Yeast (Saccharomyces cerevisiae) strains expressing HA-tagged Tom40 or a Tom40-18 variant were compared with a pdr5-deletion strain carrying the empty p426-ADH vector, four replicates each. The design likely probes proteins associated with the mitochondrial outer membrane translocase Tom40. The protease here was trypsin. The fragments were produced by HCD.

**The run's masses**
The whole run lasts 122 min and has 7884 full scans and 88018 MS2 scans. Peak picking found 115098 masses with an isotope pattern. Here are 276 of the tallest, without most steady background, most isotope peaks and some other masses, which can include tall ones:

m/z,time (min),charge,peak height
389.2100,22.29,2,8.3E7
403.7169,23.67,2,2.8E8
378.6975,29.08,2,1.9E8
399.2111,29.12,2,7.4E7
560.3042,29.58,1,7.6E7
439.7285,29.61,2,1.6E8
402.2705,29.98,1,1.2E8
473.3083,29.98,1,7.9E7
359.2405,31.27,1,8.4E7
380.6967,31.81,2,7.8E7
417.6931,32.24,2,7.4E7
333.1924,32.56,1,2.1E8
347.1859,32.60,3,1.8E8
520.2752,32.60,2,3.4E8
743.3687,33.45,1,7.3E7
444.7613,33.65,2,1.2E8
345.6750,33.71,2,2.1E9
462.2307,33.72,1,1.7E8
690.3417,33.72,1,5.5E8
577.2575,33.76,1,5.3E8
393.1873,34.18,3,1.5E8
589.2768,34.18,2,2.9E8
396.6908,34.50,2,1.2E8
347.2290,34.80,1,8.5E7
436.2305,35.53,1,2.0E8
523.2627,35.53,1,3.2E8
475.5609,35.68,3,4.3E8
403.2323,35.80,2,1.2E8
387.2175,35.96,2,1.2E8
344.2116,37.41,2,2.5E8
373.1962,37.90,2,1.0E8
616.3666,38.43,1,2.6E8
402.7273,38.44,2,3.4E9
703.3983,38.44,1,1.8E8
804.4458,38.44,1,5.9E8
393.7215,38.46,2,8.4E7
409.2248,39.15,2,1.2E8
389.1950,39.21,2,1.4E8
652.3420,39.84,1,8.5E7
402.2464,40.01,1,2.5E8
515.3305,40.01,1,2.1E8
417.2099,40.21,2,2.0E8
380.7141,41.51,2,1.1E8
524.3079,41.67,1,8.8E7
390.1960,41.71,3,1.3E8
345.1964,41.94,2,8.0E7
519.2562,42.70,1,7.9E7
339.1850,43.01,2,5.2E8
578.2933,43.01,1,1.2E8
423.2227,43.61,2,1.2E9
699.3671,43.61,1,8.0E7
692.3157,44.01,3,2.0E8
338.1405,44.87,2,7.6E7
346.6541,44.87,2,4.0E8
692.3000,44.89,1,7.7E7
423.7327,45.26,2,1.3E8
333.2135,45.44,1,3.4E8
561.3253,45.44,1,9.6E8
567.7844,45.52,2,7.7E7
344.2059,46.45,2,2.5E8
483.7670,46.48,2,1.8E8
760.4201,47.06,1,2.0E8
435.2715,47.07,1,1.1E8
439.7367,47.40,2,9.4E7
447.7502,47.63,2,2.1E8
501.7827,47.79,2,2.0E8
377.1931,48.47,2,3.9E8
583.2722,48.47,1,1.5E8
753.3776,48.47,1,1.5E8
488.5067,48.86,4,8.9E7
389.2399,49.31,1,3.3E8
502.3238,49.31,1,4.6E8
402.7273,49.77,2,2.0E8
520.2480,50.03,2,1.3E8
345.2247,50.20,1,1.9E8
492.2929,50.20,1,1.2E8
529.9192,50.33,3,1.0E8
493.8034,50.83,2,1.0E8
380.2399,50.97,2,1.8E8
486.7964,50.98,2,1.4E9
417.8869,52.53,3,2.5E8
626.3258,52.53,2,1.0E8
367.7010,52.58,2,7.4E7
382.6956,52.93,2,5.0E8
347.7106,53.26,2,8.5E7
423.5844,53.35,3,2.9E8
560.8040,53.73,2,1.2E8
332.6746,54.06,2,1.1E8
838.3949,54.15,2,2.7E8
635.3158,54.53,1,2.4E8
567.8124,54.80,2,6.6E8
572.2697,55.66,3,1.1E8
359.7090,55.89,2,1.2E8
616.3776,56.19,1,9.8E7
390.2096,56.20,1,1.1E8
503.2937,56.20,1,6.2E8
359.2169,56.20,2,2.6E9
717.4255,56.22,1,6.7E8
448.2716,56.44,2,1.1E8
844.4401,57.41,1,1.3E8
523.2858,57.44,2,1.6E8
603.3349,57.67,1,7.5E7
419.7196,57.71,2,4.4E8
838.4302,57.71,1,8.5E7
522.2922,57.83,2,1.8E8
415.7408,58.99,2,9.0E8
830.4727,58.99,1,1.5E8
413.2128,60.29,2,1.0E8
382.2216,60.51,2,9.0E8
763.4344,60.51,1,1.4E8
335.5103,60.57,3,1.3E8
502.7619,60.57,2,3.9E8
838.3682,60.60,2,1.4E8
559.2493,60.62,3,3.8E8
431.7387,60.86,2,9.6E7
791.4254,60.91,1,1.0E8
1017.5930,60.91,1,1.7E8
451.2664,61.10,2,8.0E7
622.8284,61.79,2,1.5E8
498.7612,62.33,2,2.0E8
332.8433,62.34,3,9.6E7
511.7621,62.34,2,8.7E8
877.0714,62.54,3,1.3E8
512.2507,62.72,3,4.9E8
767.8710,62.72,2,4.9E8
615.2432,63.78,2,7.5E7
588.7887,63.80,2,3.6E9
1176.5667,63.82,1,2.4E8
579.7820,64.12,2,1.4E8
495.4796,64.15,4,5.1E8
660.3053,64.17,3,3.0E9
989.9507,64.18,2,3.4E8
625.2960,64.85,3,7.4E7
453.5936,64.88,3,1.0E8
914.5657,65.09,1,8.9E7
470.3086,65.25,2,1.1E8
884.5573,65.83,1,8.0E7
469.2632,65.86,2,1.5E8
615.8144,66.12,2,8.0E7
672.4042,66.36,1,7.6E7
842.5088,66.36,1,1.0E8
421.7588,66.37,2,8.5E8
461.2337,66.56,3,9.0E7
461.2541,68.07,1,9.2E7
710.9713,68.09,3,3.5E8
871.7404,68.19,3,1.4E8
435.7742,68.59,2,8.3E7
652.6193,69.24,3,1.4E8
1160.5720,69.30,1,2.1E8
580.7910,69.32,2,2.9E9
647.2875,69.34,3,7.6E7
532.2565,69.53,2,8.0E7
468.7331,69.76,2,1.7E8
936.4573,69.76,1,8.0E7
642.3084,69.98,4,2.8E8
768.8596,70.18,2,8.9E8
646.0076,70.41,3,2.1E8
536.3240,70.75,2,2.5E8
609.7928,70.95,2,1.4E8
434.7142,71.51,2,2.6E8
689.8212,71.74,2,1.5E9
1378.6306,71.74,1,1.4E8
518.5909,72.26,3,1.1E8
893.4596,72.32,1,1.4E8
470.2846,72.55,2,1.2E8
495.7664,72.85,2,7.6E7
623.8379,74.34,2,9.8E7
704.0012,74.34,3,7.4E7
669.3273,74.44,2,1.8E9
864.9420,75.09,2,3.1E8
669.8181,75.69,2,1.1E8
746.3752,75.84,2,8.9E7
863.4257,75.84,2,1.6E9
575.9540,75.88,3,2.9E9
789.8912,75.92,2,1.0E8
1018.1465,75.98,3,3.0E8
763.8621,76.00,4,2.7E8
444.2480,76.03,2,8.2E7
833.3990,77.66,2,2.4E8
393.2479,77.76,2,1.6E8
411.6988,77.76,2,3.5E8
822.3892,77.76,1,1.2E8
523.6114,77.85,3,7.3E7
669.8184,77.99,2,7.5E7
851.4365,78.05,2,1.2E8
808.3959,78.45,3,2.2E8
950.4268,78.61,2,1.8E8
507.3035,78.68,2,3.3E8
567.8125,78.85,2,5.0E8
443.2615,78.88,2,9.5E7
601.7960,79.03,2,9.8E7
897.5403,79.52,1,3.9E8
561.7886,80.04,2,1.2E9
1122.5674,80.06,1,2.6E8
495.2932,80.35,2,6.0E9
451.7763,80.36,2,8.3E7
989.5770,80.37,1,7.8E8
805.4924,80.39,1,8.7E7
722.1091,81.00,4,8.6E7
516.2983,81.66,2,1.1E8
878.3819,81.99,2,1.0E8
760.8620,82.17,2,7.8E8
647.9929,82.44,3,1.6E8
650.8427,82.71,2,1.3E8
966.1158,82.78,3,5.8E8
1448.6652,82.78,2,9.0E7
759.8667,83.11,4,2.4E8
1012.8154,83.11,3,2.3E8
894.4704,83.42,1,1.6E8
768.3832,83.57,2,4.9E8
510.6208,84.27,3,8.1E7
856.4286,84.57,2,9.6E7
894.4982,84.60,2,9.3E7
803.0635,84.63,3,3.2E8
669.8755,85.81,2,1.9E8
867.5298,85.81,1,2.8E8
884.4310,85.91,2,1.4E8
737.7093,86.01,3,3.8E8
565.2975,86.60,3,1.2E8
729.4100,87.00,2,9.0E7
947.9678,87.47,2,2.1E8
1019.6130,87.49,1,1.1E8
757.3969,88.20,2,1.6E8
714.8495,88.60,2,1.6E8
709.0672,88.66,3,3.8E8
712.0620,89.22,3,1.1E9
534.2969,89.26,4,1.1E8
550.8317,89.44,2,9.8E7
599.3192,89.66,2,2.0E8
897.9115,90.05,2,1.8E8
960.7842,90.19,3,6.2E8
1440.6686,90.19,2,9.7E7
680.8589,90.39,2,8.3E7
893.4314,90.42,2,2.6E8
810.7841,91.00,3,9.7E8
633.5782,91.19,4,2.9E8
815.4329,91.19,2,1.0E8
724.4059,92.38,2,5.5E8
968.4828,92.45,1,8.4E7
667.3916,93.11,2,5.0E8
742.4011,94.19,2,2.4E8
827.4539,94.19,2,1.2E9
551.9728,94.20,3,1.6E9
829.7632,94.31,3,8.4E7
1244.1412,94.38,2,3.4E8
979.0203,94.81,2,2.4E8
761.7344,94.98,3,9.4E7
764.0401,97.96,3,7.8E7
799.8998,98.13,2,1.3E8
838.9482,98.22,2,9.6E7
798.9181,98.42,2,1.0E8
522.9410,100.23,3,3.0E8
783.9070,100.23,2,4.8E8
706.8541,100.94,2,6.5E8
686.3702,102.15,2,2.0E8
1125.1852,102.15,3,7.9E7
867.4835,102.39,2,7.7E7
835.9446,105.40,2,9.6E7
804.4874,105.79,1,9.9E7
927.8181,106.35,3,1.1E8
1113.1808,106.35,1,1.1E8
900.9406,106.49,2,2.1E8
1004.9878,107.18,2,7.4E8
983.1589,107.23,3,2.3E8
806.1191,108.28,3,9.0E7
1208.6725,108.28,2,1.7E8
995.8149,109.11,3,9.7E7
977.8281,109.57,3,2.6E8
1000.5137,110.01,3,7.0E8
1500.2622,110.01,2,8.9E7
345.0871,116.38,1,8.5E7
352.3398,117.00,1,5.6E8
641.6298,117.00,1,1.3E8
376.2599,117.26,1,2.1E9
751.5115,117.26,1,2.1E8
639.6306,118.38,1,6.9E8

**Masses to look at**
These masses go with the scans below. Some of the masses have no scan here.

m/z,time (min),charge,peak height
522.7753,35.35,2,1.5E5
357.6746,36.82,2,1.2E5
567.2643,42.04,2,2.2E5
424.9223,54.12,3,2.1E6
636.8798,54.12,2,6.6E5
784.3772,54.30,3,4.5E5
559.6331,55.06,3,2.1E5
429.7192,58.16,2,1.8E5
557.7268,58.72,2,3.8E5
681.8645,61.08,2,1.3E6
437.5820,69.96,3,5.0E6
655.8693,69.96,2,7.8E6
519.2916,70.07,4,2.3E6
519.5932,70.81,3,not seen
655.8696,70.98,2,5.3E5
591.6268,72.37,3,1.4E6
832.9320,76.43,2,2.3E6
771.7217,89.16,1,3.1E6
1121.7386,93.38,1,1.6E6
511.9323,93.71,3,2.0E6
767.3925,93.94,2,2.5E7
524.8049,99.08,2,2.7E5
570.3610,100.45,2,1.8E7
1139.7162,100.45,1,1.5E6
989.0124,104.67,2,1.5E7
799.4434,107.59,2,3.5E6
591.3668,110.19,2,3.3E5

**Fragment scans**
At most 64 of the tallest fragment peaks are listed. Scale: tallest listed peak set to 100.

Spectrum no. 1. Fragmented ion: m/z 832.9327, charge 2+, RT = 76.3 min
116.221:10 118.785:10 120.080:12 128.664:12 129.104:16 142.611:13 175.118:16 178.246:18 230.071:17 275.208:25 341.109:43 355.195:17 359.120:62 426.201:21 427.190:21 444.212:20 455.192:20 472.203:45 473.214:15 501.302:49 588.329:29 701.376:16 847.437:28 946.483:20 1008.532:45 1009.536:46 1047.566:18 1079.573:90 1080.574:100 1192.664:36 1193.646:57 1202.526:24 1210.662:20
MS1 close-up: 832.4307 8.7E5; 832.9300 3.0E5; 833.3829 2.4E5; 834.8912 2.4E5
Top candidate: no peptide assigned

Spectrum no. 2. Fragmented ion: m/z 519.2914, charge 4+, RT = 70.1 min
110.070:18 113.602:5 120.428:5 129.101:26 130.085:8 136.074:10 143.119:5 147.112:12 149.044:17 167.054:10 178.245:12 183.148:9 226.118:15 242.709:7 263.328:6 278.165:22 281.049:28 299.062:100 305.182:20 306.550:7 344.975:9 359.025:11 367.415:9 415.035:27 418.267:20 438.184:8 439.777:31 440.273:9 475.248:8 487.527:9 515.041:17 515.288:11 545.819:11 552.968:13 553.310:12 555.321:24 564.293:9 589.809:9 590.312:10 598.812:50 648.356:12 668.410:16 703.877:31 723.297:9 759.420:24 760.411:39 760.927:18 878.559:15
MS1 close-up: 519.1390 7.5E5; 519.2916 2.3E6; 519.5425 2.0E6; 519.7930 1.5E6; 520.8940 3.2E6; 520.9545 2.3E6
Top candidate: EFRPTKPQPDPLLHIASK, probability 0.90
Annotation: 110.070 [immonium H]; 129.101 [y1-H2O]; 130.085 [y1-NH3]; 147.112 [y1]; 226.118 [PQ internal]; 278.165 [y5++]; 305.182 [y3]; 418.267 [y4]; 439.777 [y8++]; 515.041 [prec-NH3++++]; 515.288 [prec-NH3++++ iso1]; 545.819 [y10++]; 552.968 [b14+++]; 555.321 [y5]; 589.809 [b10-H2O++]; 590.312 [b10-H2O++ iso1]; 598.812 [b10++]; 668.410 [y6]; 703.877 [b12++]; 759.420 [b6]; 760.411 [b13++]; 878.559 [y8]

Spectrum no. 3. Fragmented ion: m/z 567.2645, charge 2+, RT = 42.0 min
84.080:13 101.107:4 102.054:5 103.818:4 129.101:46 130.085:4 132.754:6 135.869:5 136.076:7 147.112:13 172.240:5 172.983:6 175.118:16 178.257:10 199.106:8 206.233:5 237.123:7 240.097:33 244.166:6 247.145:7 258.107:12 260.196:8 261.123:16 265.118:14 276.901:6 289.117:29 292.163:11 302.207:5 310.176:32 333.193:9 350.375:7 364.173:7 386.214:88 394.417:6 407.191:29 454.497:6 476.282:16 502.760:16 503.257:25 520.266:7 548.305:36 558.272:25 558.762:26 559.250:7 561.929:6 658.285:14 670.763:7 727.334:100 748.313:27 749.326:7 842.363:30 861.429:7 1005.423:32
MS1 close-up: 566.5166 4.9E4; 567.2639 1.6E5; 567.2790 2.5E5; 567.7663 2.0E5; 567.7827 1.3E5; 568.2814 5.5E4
Top candidate: KYDPEDPNR, probability 0.99
Annotation: 84.080 [immonium K-NH3]; 101.107 [a1]; 102.054 [immonium E]; 136.076 [immonium Y]; 175.118 [y1]; 292.163 [b2]; 364.173 [y6++]; 386.214 [y3]; 407.191 [b3]; 727.334 [y6]; 748.313 [b6]; 842.363 [y7]; 1005.423 [y8]

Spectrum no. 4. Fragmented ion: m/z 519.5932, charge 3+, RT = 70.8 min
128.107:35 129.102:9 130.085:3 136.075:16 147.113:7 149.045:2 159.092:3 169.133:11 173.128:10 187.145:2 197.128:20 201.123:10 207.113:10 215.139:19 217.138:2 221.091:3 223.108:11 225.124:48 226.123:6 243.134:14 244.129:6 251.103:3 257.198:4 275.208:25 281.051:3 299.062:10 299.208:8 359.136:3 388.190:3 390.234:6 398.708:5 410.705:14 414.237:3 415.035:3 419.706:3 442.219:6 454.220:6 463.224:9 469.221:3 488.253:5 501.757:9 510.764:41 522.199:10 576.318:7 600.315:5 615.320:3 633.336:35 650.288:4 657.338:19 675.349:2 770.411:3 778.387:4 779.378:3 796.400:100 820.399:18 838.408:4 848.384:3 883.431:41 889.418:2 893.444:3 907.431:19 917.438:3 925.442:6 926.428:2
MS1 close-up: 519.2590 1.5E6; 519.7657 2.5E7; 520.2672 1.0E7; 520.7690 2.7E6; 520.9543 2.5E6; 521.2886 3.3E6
Top candidate: no confident match

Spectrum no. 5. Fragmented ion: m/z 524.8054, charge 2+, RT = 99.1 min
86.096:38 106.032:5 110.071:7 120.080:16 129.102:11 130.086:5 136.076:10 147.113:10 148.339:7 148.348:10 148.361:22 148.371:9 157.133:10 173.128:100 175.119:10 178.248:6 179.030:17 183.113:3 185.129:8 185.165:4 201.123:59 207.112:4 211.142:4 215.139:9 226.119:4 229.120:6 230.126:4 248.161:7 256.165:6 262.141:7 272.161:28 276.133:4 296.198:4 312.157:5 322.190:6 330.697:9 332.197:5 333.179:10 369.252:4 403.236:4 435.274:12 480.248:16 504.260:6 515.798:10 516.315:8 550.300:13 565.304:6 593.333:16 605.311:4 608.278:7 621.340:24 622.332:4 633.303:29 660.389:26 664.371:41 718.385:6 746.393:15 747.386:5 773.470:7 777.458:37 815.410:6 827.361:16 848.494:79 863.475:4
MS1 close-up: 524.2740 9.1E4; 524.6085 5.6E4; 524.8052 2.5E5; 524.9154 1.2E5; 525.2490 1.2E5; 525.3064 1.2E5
Top candidate: SLALALFADK, probability 0.99
Annotation: 86.096 [immonium L/I]; 120.080 [immonium F]; 129.102 [y1-H2O]; 130.086 [y1-NH3]; 147.113 [y1]; 157.133 [LA-CO internal]; 173.128 [a2]; 183.113 [b2-H2O]; 185.129 [LA internal]; 201.123 [b2]; 262.141 [y2]; 272.161 [b3]; 332.197 [ALF internal]; 333.179 [y3]; 369.252 [LALA internal]; 403.236 [ALFA internal]; 480.248 [y4]; 515.798 [prec-H2O++]; 593.333 [y5]; 664.371 [y6]; 777.458 [y7]; 848.494 [y8]

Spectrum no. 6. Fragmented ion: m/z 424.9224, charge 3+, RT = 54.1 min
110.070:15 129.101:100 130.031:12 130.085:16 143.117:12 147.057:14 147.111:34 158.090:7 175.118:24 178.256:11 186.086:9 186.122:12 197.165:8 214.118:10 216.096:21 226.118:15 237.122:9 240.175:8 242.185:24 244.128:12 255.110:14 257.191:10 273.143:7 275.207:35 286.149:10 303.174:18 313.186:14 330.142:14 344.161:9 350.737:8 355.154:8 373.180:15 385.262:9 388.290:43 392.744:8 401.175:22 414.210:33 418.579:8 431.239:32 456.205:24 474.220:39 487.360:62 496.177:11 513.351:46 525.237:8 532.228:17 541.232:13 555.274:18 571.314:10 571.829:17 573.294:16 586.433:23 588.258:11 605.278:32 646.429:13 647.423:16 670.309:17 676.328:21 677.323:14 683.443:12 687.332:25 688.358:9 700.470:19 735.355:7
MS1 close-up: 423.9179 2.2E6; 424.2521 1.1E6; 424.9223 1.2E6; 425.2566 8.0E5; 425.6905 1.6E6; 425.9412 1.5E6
Top candidate: DKETVNVVLKK, probability 0.99
Annotation: 129.101 [y1-H2O]; 130.085 [y1-NH3]; 147.111 [y1]; 226.118 [b2-H2O]; 244.128 [b2]; 275.207 [y2]; 313.186 [VNV internal]; 350.737 [y6++]; 355.154 [b3-H2O]; 388.290 [y3]; 456.205 [b4-H2O]; 474.220 [b4]; 487.360 [y4]; 555.274 [b5-H2O]; 573.294 [b5]; 586.433 [y5]; 670.309 [b6-NH3]; 683.443 [y6-NH3]; 687.332 [b6]; 700.470 [y6]

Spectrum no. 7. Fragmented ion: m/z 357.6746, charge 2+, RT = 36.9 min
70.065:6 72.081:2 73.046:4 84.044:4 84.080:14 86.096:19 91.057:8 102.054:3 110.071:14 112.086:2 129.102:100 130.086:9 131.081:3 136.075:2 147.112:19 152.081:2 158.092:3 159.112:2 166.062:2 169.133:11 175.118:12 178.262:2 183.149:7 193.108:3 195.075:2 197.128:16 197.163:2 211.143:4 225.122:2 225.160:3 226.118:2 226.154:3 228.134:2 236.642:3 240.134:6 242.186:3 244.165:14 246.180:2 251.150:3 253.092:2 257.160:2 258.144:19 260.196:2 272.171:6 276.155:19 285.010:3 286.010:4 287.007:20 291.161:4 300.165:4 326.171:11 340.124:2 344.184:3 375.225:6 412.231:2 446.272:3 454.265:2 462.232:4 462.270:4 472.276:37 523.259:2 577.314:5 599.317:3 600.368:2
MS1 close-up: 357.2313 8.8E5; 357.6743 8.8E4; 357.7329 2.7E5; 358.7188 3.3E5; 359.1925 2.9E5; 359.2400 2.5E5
Top candidate: no peptide assigned

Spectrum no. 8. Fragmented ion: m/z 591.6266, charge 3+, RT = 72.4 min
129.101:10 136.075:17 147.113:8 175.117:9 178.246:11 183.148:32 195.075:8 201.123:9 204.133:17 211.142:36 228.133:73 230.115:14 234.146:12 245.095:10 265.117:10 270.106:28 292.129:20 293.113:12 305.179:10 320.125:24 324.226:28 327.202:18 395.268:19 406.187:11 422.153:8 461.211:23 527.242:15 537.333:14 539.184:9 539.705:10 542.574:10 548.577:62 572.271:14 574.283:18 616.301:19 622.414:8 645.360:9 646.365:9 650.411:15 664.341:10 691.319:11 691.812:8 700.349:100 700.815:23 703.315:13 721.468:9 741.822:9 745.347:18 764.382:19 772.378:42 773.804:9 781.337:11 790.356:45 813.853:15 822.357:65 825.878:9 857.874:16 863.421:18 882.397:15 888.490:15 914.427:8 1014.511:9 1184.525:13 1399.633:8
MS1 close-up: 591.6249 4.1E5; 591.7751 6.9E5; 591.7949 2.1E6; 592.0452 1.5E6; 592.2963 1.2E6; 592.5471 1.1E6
Top candidate: TQSEAIEHISSAISN[Deamidated]GK, probability 0.85
Annotation: 129.101 [y1-H2O]; 147.113 [y1]; 204.133 [y2]; 230.115 [b2]; 406.187 [y4]; 572.271 [y11++]; 664.341 [y13++]; 764.382 [y8]; 772.378 [y15++]; 1014.511 [y10]

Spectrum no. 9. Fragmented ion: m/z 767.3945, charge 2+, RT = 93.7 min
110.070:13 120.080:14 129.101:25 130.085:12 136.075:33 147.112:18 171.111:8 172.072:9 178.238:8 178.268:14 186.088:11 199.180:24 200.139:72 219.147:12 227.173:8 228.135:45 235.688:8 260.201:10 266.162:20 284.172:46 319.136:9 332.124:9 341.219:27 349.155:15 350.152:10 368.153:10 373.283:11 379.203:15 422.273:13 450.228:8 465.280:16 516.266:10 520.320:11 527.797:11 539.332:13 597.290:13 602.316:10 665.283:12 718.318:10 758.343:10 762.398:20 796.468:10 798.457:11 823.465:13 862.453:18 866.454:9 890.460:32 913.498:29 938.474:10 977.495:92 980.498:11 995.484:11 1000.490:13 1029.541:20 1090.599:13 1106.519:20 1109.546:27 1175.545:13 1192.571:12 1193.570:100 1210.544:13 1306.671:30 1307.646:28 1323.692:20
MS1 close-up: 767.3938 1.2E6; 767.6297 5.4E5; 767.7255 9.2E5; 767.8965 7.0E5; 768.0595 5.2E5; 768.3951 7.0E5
Top candidate: NLLSESGAFVHGFR, probability 0.99
Annotation: 110.070 [immonium H]; 120.080 [immonium F]; 200.139 [a2]; 228.135 [b2]; 341.219 [b3]; 379.203 [y3]; 516.266 [y4]; 597.290 [y11++]; 762.398 [y6]; 890.460 [y8]; 977.495 [y9]; 1000.490 [b10-H2O]; 1106.519 [y10]; 1175.545 [y11-H2O]; 1193.570 [y11]; 1306.671 [y12]

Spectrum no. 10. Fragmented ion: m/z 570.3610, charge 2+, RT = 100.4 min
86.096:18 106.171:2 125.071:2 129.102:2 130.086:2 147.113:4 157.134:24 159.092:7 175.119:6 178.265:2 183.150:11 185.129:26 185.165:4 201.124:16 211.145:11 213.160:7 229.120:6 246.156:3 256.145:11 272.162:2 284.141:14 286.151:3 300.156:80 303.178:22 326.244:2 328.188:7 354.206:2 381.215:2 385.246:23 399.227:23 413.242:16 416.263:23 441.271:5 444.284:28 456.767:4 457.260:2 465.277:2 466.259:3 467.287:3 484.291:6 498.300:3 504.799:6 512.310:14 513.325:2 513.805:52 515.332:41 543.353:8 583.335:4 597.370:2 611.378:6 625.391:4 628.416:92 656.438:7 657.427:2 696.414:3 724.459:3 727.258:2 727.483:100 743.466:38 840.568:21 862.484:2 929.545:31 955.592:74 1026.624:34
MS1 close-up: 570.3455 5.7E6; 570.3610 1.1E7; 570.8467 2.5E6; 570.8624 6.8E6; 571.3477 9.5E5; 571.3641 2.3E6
Top candidate: IADIVLVLGAR, probability 0.99
Annotation: 86.096 [immonium L/I]; 157.134 [a2]; 175.119 [y1]; 185.129 [b2]; 185.165 [IV-CO internal]; 201.124 [DI-CO internal]; 213.160 [IV internal]; 229.120 [DI internal]; 246.156 [y2]; 272.162 [a3]; 286.151 [y3-NH3]; 300.156 [b3]; 303.178 [y3]; 326.244 [IVL internal]; 328.188 [DIV internal]; 385.246 [a4]; 399.227 [ADIV internal]; 413.242 [b4]; 416.263 [y4]; 441.271 [DIVL internal]; 498.300 [y5-NH3]; 512.310 [b5]; 515.332 [y5]; 625.391 [b6]; 628.416 [y6]; 724.459 [b7]; 727.483 [y7]; 840.568 [y8]; 955.592 [y9]; 1026.624 [y10]

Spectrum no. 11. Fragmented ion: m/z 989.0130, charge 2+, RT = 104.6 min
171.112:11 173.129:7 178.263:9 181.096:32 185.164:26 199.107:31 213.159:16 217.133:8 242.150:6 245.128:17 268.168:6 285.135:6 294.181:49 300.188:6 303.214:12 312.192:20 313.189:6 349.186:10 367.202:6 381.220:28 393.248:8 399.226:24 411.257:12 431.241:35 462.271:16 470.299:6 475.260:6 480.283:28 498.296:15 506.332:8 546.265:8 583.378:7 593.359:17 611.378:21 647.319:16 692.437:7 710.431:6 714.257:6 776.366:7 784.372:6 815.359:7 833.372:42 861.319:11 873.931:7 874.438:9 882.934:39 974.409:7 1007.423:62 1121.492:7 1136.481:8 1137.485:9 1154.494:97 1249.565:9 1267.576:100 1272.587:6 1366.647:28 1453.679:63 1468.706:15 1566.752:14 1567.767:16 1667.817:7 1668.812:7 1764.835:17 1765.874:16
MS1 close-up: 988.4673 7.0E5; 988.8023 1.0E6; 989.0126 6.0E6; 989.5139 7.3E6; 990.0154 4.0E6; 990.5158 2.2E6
Top candidate: VLPTLSVLFC[+71.0371]GETDHFK, probability 0.40
Annotation: 171.112 [PT-CO internal]; 181.096 [PT-H2O internal]; 185.164 [a2]; 199.107 [PT internal]; 213.159 [b2]; 285.135 [HF internal]; 294.181 [y2]; 312.192 [LPT internal]; 393.248 [b4-H2O]; 399.226 [PTLS internal]; 411.257 [b4]; 431.241 [y3]; 506.332 [b5-H2O]; 546.265 [y4]; 583.378 [a6]; 593.359 [b6-H2O]; 611.378 [b6]; 647.319 [y5]; 692.437 [b7-H2O]; 710.431 [b7]; 776.366 [y6]; 815.359 [y7-H2O]; 833.372 [y7]; 873.931 [y15-H2O++]; 874.438 [y15-NH3++]; 882.934 [y15++]; 1007.423 [y8]; 1136.481 [y9-H2O]; 1137.485 [y9-NH3]; 1154.494 [y9]; 1249.565 [y10-H2O]; 1267.576 [y10]; 1366.647 [y11]; 1453.679 [y12]; 1566.752 [y13]; 1567.767 [y13 iso1]; 1667.817 [y14]; 1668.812 [y14 iso1]; 1764.835 [y15]

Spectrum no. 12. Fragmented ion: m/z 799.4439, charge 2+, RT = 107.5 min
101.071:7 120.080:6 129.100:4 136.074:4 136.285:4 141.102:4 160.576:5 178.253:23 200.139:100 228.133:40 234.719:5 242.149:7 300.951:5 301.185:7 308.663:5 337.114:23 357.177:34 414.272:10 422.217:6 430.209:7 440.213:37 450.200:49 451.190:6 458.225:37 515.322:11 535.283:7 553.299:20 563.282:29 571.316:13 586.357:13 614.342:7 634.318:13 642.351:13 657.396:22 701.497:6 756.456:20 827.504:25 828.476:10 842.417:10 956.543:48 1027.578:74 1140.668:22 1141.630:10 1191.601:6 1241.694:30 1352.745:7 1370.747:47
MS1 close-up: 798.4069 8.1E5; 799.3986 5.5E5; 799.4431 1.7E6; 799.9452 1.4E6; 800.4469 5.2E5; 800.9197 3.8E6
Top candidate: LQN[Deamidated]TITEGPKAVPTK, probability 0.50
Annotation: 101.071 [immonium Q]; 242.149 [b2]; 357.177 [b3]; 440.213 [b4-H2O]; 458.225 [b4]; 515.322 [y5]; 553.299 [b5-H2O]; 571.316 [b5]; 1027.578 [y10]; 1140.668 [y11]; 1241.694 [y12]

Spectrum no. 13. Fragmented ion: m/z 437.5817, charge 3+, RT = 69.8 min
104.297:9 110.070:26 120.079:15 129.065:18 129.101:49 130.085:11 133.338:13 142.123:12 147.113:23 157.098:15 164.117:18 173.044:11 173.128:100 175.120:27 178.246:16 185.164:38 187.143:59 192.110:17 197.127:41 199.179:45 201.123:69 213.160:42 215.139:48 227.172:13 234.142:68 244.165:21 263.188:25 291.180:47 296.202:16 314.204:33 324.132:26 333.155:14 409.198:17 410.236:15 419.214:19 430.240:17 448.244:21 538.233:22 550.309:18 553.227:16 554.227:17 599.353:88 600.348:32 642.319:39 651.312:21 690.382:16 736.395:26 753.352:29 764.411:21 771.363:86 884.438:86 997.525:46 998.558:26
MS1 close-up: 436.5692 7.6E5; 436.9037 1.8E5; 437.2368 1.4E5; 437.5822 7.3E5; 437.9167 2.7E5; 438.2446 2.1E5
Top candidate: ITVLIEGHVDSK, probability 0.99
Annotation: 110.070 [immonium H]; 129.101 [y1-H2O]; 130.085 [y1-NH3]; 147.113 [y1]; 187.143 [a2]; 197.127 [b2-H2O]; 215.139 [b2]; 234.142 [y2]; 296.202 [b3-H2O]; 314.204 [b3]; 324.132 [EGH internal]; 448.244 [y4]; 642.319 [y6]; 753.352 [y7-H2O]; 771.363 [y7]; 884.438 [y8]; 997.525 [y9]

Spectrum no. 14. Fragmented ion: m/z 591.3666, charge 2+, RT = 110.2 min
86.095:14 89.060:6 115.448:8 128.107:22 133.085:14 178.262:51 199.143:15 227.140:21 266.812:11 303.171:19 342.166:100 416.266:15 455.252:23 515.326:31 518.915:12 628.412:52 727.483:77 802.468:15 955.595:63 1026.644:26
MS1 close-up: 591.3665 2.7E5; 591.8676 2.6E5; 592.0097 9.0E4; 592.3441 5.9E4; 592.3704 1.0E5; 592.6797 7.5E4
Relative to scan 10, this peptide measures about 42.01 Da heavier. The peaks in common include scan 10's y4, y5, y6, y7, y9 and y10. Moved by the same mass: that scan's b2 to 227.140, b3 to 342.166, b4 to 455.252.
Top candidate: [Acetyl]-IADIVLVLGAR, probability 0.85
Annotation: 86.095 [immonium L/I]; 128.107 [a1]; 199.143 [a2]; 227.140 [b2]; 342.166 [b3]; 416.266 [y4]; 455.252 [b4]; 515.326 [y5]; 628.412 [y6]; 727.483 [y7]; 955.595 [y9]; 1026.644 [y10]

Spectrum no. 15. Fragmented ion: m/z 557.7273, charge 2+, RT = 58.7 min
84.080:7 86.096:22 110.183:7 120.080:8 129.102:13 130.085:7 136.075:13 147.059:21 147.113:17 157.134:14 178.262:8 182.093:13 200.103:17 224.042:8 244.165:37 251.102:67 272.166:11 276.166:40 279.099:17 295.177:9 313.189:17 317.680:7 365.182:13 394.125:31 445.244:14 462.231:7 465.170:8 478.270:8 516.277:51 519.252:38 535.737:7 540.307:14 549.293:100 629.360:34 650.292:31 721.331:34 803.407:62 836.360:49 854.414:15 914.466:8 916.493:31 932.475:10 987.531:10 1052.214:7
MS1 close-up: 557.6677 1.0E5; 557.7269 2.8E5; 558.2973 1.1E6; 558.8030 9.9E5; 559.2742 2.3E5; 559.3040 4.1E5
Top candidate: DYDAMGADTR, probability 0.99
Annotation: 136.075 [immonium Y]; 251.102 [a2]; 276.166 [y2]; 279.099 [b2]; 394.125 [b3]; 462.231 [y4]; 519.252 [y5]; 650.292 [y6]; 721.331 [y7]; 836.360 [y8]

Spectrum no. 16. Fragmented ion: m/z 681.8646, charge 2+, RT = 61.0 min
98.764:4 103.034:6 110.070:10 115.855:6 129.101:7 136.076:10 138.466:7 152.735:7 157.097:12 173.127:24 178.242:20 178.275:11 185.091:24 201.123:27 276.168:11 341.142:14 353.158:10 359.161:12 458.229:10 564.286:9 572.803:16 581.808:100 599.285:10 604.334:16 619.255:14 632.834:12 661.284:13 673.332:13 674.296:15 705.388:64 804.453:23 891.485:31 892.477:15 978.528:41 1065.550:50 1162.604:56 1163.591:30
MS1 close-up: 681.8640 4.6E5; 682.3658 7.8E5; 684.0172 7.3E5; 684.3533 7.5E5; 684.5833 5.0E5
Top candidate: VTPSSSVTTLNTR, probability 0.99
Annotation: 157.097 [PS-CO internal]; 173.127 [a2]; 185.091 [PS internal]; 201.123 [b2]; 276.168 [y2]; 572.803 [y11-H2O++]; 581.808 [y11++]; 604.334 [y5]; 705.388 [y6]; 804.453 [y7]; 891.485 [y8]; 978.528 [y9]; 1065.550 [y10]; 1162.604 [y11]

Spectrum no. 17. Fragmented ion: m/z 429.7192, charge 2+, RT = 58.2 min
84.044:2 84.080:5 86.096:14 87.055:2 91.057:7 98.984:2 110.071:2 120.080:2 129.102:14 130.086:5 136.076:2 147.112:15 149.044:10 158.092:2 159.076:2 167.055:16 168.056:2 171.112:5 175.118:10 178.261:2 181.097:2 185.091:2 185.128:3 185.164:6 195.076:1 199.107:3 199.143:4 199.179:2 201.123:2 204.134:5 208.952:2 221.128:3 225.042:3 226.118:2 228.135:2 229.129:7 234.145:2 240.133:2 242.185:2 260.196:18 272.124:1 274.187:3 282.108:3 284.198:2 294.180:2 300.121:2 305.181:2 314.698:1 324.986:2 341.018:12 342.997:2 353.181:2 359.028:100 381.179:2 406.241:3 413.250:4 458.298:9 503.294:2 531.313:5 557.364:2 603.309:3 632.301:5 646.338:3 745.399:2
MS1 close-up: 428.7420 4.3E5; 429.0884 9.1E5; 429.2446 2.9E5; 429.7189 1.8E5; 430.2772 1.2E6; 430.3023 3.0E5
Top candidate: no peptide assigned

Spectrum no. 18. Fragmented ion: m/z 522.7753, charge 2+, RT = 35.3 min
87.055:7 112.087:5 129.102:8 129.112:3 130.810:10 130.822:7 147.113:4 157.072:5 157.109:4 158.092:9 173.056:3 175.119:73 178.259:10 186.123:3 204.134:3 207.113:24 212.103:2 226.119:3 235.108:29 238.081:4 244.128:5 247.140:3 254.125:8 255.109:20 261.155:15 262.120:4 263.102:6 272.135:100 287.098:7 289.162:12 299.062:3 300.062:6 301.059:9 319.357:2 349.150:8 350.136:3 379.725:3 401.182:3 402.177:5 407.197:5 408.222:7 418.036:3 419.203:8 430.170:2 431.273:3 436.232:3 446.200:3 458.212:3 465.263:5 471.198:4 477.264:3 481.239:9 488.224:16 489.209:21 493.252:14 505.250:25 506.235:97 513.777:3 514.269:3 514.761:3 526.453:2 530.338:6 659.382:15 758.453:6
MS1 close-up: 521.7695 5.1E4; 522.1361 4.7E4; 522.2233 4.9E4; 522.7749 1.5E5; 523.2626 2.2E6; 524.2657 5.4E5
Top candidate: DGNVEVQKR, probability 0.99
Annotation: 87.055 [immonium N]; 112.087 [immonium R-NH3]; 129.112 [immonium R]; 157.109 [y1-H2O]; 158.092 [y1-NH3]; 173.056 [b2]; 175.119 [y1]; 287.098 [b3]; 379.725 [y6++]; 431.273 [y3]; 465.263 [y8++]; 513.777 [prec-H2O++]; 514.269 [prec-NH3++]; 530.338 [y4]; 659.382 [y5]; 758.453 [y6]

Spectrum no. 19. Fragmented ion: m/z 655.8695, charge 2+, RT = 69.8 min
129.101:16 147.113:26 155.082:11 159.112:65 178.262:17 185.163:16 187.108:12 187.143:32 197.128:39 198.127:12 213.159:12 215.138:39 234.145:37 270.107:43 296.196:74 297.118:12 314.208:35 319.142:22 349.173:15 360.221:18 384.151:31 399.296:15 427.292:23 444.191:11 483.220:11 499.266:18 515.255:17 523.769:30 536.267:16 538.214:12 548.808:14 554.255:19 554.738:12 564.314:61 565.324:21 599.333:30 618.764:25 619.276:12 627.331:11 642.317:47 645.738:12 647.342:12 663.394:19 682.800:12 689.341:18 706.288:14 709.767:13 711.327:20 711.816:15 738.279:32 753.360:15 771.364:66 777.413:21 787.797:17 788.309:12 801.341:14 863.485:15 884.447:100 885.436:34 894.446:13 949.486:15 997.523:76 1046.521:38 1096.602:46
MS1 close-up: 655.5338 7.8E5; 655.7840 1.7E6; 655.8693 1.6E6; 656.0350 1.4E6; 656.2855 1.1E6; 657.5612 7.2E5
The same neutral mass as scan 13, in a different charge state and at about the same time. Shared peaks include scan 13's b2, b3, y1, y2, y6, y7, y8 and y9.
Top candidate: ITVLIEGHVDSK, probability 0.99
Annotation: 129.101 [y1-H2O]; 147.113 [y1]; 185.163 [VL-CO internal]; 187.143 [a2]; 197.128 [b2-H2O]; 213.159 [VL internal]; 215.138 [b2]; 234.145 [y2]; 296.196 [b3-H2O]; 314.208 [b3]; 349.173 [y3]; 399.296 [a4]; 427.292 [b4]; 499.266 [y9++]; 548.808 [y10++]; 599.333 [y11++]; 642.317 [y6]; 753.360 [y7-H2O]; 771.364 [y7]; 863.485 [b8]; 884.447 [y8]; 997.523 [y9]; 1096.602 [y10]

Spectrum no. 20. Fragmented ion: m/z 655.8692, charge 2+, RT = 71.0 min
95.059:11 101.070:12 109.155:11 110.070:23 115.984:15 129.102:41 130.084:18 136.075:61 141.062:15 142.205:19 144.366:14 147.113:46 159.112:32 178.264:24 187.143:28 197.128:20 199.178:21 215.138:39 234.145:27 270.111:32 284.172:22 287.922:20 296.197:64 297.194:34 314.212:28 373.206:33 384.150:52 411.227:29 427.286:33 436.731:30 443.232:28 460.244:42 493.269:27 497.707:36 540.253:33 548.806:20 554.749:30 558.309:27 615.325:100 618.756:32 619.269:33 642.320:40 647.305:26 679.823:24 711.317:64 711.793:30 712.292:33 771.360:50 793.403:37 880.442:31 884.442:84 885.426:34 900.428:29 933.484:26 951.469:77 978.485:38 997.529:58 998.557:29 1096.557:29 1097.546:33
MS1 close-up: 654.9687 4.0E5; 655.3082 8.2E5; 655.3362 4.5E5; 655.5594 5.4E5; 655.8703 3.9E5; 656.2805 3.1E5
Same neutral mass as scan 13, in a different charge state. Shared peaks include that scan's b2, b3, y1, y2, y6, y7, y8 and y9.
Top candidate: ITVLIEGHVDSK, probability 0.99
Annotation: 110.070 [immonium H]; 129.102 [y1-H2O]; 130.084 [y1-NH3]; 147.113 [y1]; 187.143 [a2]; 197.128 [b2-H2O]; 215.138 [b2]; 234.145 [y2]; 296.197 [b3-H2O]; 314.212 [b3]; 427.286 [b4]; 548.806 [y10++]; 642.320 [y6]; 771.360 [y7]; 884.442 [y8]; 997.529 [y9]

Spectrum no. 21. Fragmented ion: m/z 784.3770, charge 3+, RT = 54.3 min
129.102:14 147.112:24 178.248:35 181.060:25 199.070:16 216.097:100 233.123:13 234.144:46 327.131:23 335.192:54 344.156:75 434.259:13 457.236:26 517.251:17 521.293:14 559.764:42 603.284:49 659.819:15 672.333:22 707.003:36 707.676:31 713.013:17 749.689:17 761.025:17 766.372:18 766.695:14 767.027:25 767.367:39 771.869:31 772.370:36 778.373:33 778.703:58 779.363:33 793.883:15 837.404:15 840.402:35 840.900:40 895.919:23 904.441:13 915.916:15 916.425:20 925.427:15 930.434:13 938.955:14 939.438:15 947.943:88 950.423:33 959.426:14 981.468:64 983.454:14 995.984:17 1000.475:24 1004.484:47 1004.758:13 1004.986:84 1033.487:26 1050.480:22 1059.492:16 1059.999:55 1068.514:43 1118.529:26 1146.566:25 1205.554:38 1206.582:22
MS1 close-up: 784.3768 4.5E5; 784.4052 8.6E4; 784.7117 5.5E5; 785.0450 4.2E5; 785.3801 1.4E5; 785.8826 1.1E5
Top candidate: SQQLSQHSHISHGSAC[+71.0371]ASVTSK, probability 0.90
Annotation: 129.102 [y1-H2O]; 147.112 [y1]; 199.070 [b2-NH3]; 216.097 [b2]; 234.144 [y2]; 327.131 [b3-NH3]; 335.192 [y3]; 344.156 [b3]; 434.259 [y4]; 457.236 [b4]; 517.251 [b9++]; 521.293 [y5]; 559.764 [y11++]; 603.284 [y12++]; 659.819 [y13++]; 672.333 [b6]; 766.372 [y7]; 771.869 [y15++]; 772.370 [y15++ iso1]; 778.373 [prec-H2O+++]; 778.703 [prec-NH3+++]; 837.404 [y8]; 840.402 [y16++]; 840.900 [y16++ iso1]; 895.919 [y17-NH3++]; 904.441 [y17++]; 915.916 [b17++]; 916.425 [b17++ iso1]; 939.438 [y18-NH3++]; 947.943 [y18++]; 950.423 [b18-H2O++]; 959.426 [b18++]; 981.468 [y10]; 995.984 [y19-NH3++]; 1004.484 [y19++]; 1004.986 [y19++ iso1]; 1033.487 [b9]; 1050.480 [b20-H2O++]; 1059.492 [b20++]; 1059.999 [y20-NH3++]; 1068.514 [y20++]; 1118.529 [y11]; 1146.566 [b10]; 1205.554 [y12]

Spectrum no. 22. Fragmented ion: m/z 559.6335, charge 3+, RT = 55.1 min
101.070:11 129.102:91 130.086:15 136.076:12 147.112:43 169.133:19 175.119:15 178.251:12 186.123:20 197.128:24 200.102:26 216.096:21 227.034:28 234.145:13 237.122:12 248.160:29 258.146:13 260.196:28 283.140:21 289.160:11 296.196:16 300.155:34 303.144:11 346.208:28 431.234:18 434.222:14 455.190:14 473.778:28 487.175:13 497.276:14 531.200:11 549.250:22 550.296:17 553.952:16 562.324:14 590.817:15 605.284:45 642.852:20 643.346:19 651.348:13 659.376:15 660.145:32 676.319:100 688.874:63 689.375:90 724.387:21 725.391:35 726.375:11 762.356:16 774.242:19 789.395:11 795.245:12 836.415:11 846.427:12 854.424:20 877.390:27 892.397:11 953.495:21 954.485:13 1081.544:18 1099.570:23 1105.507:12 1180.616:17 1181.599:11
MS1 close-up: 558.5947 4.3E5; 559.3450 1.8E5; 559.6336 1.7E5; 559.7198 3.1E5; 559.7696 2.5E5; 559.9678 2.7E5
Top candidate: DGKPVVQVEYKGETK, probability 0.99
Annotation: 101.070 [immonium Q]; 129.102 [y1-H2O]; 130.086 [y1-NH3]; 136.076 [immonium Y]; 147.112 [y1]; 248.160 [y2]; 283.140 [b3-H2O]; 296.196 [PVV internal]; 434.222 [y4]; 497.276 [b5]; 553.952 [prec-NH3+++]; 562.324 [y5]; 590.817 [y10++]; 688.874 [y12++]; 689.375 [y12++ iso1]; 724.387 [b7]; 725.391 [y6]; 836.415 [y7-H2O]; 854.424 [y7]; 953.495 [y8]; 1081.544 [y9]; 1180.616 [y10]

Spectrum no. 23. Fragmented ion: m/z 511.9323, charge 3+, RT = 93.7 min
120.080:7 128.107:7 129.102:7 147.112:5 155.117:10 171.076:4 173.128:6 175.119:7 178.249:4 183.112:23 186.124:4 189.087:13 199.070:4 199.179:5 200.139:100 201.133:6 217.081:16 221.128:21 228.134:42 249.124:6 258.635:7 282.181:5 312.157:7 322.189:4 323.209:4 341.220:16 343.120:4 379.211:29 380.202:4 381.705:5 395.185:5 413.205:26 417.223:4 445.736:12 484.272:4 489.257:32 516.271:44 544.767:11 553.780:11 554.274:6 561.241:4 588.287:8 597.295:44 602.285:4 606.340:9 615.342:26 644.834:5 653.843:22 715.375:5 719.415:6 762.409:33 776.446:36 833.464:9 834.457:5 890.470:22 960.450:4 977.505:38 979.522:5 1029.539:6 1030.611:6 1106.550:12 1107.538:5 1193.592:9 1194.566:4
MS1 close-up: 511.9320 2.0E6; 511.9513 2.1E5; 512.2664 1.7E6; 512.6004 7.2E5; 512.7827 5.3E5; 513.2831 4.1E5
The same neutral mass as scan 9, at another charge and at about the same time. The peaks in common include scan 9's b3, y3, y4, y6, y8, y9, y11 and y11++.
Top candidate: NLLSESGAFVHGFR, probability 0.99
Annotation: 120.080 [immonium F]; 175.119 [y1]; 200.139 [a2]; 228.134 [b2]; 258.635 [y4++]; 322.189 [y2]; 323.209 [b3-H2O]; 341.220 [b3]; 379.211 [y3]; 381.705 [y6++]; 417.223 [y7++]; 445.736 [y8++]; 489.257 [y9++]; 516.271 [y4]; 544.767 [y10-H2O++]; 553.780 [y10++]; 588.287 [y11-H2O++]; 597.295 [y11++]; 615.342 [y5]; 644.834 [y12-H2O++]; 653.843 [y12++]; 762.409 [y6]; 890.470 [y8]; 960.450 [y9-NH3]; 977.505 [y9]; 1106.550 [y10]; 1193.592 [y11]

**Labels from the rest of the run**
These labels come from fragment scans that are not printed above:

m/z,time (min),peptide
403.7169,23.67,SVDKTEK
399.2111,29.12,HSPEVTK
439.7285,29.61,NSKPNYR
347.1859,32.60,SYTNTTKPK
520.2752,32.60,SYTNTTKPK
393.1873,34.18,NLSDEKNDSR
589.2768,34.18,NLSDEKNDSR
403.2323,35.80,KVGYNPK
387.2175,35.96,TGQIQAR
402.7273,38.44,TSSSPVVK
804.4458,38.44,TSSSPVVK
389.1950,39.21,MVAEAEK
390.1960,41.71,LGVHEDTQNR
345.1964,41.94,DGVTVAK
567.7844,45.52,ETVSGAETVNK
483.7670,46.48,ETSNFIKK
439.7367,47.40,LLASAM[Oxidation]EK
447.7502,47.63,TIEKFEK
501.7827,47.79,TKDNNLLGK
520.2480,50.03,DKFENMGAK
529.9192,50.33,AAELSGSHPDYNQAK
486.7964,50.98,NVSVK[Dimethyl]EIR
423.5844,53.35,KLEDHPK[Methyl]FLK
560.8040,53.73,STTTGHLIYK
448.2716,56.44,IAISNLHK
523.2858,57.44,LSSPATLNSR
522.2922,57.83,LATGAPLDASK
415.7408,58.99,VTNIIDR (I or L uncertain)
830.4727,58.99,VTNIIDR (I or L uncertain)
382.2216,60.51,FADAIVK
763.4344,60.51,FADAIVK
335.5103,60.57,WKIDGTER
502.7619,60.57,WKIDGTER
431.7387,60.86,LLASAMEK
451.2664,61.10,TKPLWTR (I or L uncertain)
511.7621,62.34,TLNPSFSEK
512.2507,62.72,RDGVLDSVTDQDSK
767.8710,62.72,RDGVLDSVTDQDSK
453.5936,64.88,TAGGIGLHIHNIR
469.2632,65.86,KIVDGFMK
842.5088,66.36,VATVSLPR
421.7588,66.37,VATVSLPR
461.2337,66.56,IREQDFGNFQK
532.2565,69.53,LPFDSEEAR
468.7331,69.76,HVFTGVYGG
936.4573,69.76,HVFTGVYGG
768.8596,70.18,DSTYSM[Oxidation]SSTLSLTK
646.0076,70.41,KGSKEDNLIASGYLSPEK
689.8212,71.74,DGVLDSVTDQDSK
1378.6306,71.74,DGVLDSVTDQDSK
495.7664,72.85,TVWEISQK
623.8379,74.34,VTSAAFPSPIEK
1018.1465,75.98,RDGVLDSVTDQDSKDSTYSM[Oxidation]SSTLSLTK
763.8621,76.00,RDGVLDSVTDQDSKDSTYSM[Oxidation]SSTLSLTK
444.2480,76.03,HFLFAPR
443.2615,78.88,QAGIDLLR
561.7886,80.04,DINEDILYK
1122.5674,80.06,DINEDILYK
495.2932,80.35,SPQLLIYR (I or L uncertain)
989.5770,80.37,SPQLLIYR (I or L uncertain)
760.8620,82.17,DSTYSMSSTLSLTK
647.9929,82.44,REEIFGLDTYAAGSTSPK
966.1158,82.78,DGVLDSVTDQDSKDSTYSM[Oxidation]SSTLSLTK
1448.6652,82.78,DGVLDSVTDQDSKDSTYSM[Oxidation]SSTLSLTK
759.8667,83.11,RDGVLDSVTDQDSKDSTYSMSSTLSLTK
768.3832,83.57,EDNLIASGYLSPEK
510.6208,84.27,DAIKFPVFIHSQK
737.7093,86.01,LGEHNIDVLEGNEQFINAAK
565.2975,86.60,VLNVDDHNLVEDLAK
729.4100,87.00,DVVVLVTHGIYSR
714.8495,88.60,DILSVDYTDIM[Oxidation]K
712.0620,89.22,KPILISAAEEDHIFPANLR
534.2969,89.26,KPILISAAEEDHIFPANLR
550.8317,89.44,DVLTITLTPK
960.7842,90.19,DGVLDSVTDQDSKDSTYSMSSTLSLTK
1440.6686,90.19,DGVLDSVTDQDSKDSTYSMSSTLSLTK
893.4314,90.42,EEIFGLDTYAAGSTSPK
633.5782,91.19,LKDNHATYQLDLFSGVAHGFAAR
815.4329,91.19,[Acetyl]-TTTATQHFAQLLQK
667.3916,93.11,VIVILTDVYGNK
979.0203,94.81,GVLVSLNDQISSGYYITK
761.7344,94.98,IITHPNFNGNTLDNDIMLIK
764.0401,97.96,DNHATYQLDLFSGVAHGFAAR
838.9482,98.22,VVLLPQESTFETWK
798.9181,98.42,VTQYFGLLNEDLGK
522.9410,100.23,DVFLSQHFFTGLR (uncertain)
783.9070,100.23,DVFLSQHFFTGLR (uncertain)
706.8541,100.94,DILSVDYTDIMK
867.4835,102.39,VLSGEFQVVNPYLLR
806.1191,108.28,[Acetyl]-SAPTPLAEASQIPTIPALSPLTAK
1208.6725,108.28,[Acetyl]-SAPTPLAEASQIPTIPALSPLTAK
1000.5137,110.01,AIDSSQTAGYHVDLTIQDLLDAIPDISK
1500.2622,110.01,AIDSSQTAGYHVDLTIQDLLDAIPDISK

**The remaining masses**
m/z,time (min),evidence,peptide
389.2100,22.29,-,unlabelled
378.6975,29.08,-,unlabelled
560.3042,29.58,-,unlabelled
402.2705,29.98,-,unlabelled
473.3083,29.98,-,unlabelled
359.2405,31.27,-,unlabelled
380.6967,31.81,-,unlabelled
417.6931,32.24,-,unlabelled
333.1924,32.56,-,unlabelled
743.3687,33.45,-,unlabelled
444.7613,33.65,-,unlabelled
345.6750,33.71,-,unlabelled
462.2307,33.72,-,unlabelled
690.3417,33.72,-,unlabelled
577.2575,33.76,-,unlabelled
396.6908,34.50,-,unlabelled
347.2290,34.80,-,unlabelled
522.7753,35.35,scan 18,DGNVEVQKR
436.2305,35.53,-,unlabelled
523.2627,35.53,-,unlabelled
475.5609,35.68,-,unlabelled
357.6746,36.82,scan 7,unlabelled
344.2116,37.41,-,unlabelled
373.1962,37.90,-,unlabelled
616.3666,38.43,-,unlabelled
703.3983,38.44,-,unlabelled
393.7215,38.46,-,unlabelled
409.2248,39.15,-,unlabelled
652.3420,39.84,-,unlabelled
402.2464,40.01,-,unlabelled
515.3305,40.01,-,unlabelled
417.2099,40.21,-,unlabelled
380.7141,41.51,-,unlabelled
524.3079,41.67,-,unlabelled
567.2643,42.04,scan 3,KYDPEDPNR
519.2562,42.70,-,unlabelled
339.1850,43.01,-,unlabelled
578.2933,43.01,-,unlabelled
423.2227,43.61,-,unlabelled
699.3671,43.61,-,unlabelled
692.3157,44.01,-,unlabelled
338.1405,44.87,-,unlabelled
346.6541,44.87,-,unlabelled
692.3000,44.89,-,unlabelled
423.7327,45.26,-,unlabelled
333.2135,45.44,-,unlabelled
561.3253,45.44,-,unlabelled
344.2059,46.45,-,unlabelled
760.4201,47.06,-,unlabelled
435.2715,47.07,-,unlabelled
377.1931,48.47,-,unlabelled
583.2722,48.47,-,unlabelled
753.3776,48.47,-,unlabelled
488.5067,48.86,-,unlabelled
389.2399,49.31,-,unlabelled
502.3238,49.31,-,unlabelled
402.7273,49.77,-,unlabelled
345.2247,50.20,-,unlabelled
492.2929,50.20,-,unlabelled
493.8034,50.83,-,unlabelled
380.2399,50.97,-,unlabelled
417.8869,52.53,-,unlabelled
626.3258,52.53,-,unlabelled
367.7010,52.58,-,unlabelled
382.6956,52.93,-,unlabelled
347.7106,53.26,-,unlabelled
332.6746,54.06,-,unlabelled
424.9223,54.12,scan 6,DKETVNVVLKK
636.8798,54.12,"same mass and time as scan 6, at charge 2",DKETVNVVLKK
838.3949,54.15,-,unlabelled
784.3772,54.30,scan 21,SQQLSQHSHISHGSAC[+71.0371]ASVTSK
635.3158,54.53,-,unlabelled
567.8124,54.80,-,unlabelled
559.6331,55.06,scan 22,DGKPVVQVEYKGETK
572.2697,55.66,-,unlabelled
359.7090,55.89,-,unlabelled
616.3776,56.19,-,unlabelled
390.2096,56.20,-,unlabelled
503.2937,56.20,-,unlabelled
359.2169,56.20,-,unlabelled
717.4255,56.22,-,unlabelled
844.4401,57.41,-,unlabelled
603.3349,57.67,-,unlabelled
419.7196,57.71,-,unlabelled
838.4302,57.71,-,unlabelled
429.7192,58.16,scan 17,unlabelled
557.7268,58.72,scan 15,DYDAMGADTR
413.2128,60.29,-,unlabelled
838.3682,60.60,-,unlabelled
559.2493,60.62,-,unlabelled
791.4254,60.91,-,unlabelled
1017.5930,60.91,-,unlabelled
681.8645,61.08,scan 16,VTPSSSVTTLNTR
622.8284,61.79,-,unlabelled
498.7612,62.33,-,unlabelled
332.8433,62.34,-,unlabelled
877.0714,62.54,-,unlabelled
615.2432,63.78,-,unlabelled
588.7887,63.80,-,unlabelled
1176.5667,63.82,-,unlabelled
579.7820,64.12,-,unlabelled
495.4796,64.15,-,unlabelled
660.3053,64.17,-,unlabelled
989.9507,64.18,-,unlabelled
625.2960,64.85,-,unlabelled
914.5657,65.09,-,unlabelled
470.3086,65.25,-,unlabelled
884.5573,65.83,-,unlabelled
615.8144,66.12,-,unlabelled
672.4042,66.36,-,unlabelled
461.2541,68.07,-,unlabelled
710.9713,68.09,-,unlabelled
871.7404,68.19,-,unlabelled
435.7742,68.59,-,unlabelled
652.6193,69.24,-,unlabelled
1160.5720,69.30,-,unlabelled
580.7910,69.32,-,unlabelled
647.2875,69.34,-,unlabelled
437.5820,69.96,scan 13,ITVLIEGHVDSK
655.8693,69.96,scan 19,ITVLIEGHVDSK
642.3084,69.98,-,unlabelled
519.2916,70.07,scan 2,EFRPTKPQPDPLLHIASK
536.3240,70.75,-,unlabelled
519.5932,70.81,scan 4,unlabelled
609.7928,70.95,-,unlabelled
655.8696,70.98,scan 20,ITVLIEGHVDSK
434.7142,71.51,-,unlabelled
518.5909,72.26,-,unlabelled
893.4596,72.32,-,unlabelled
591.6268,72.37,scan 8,TQSEAIEHISSAISN[Deamidated]GK
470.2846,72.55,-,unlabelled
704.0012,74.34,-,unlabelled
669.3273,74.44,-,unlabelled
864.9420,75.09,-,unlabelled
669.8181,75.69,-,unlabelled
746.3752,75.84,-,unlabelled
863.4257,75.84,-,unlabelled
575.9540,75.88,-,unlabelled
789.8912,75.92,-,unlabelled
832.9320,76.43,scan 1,unlabelled
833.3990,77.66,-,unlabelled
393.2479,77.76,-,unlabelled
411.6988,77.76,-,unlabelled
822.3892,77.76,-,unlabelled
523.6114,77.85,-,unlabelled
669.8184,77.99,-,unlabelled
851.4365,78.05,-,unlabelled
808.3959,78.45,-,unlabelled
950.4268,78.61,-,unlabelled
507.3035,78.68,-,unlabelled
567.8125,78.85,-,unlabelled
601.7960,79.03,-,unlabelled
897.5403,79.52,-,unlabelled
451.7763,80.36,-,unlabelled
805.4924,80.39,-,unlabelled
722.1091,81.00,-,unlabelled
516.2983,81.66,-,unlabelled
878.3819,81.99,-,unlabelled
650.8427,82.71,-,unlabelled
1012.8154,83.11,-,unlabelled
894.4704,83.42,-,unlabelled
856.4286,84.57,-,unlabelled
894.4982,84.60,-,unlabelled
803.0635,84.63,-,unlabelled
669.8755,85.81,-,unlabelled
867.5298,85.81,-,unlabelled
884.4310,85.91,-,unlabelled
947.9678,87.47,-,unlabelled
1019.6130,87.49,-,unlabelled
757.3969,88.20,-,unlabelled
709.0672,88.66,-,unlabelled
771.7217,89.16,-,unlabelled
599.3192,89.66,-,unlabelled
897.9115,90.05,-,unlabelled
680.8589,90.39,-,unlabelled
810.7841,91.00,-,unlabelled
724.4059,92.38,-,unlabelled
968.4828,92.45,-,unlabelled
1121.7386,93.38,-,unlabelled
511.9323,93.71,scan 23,NLLSESGAFVHGFR
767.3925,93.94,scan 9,NLLSESGAFVHGFR
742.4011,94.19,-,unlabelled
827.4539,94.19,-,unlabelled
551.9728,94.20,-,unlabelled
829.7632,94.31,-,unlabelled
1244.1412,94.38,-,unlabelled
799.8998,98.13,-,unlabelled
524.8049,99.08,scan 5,SLALALFADK
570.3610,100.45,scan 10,IADIVLVLGAR
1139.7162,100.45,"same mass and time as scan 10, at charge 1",IADIVLVLGAR
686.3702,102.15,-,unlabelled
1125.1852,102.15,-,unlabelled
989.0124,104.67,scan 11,VLPTLSVLFC[+71.0371]GETDHFK (only a guess)
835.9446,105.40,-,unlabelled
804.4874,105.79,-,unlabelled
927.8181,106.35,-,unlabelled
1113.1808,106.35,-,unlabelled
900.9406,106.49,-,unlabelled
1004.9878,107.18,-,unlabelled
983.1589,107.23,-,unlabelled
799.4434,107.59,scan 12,LQN[Deamidated]TITEGPKAVPTK (uncertain)
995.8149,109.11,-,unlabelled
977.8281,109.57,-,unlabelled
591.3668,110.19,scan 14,[Acetyl]-IADIVLVLGAR
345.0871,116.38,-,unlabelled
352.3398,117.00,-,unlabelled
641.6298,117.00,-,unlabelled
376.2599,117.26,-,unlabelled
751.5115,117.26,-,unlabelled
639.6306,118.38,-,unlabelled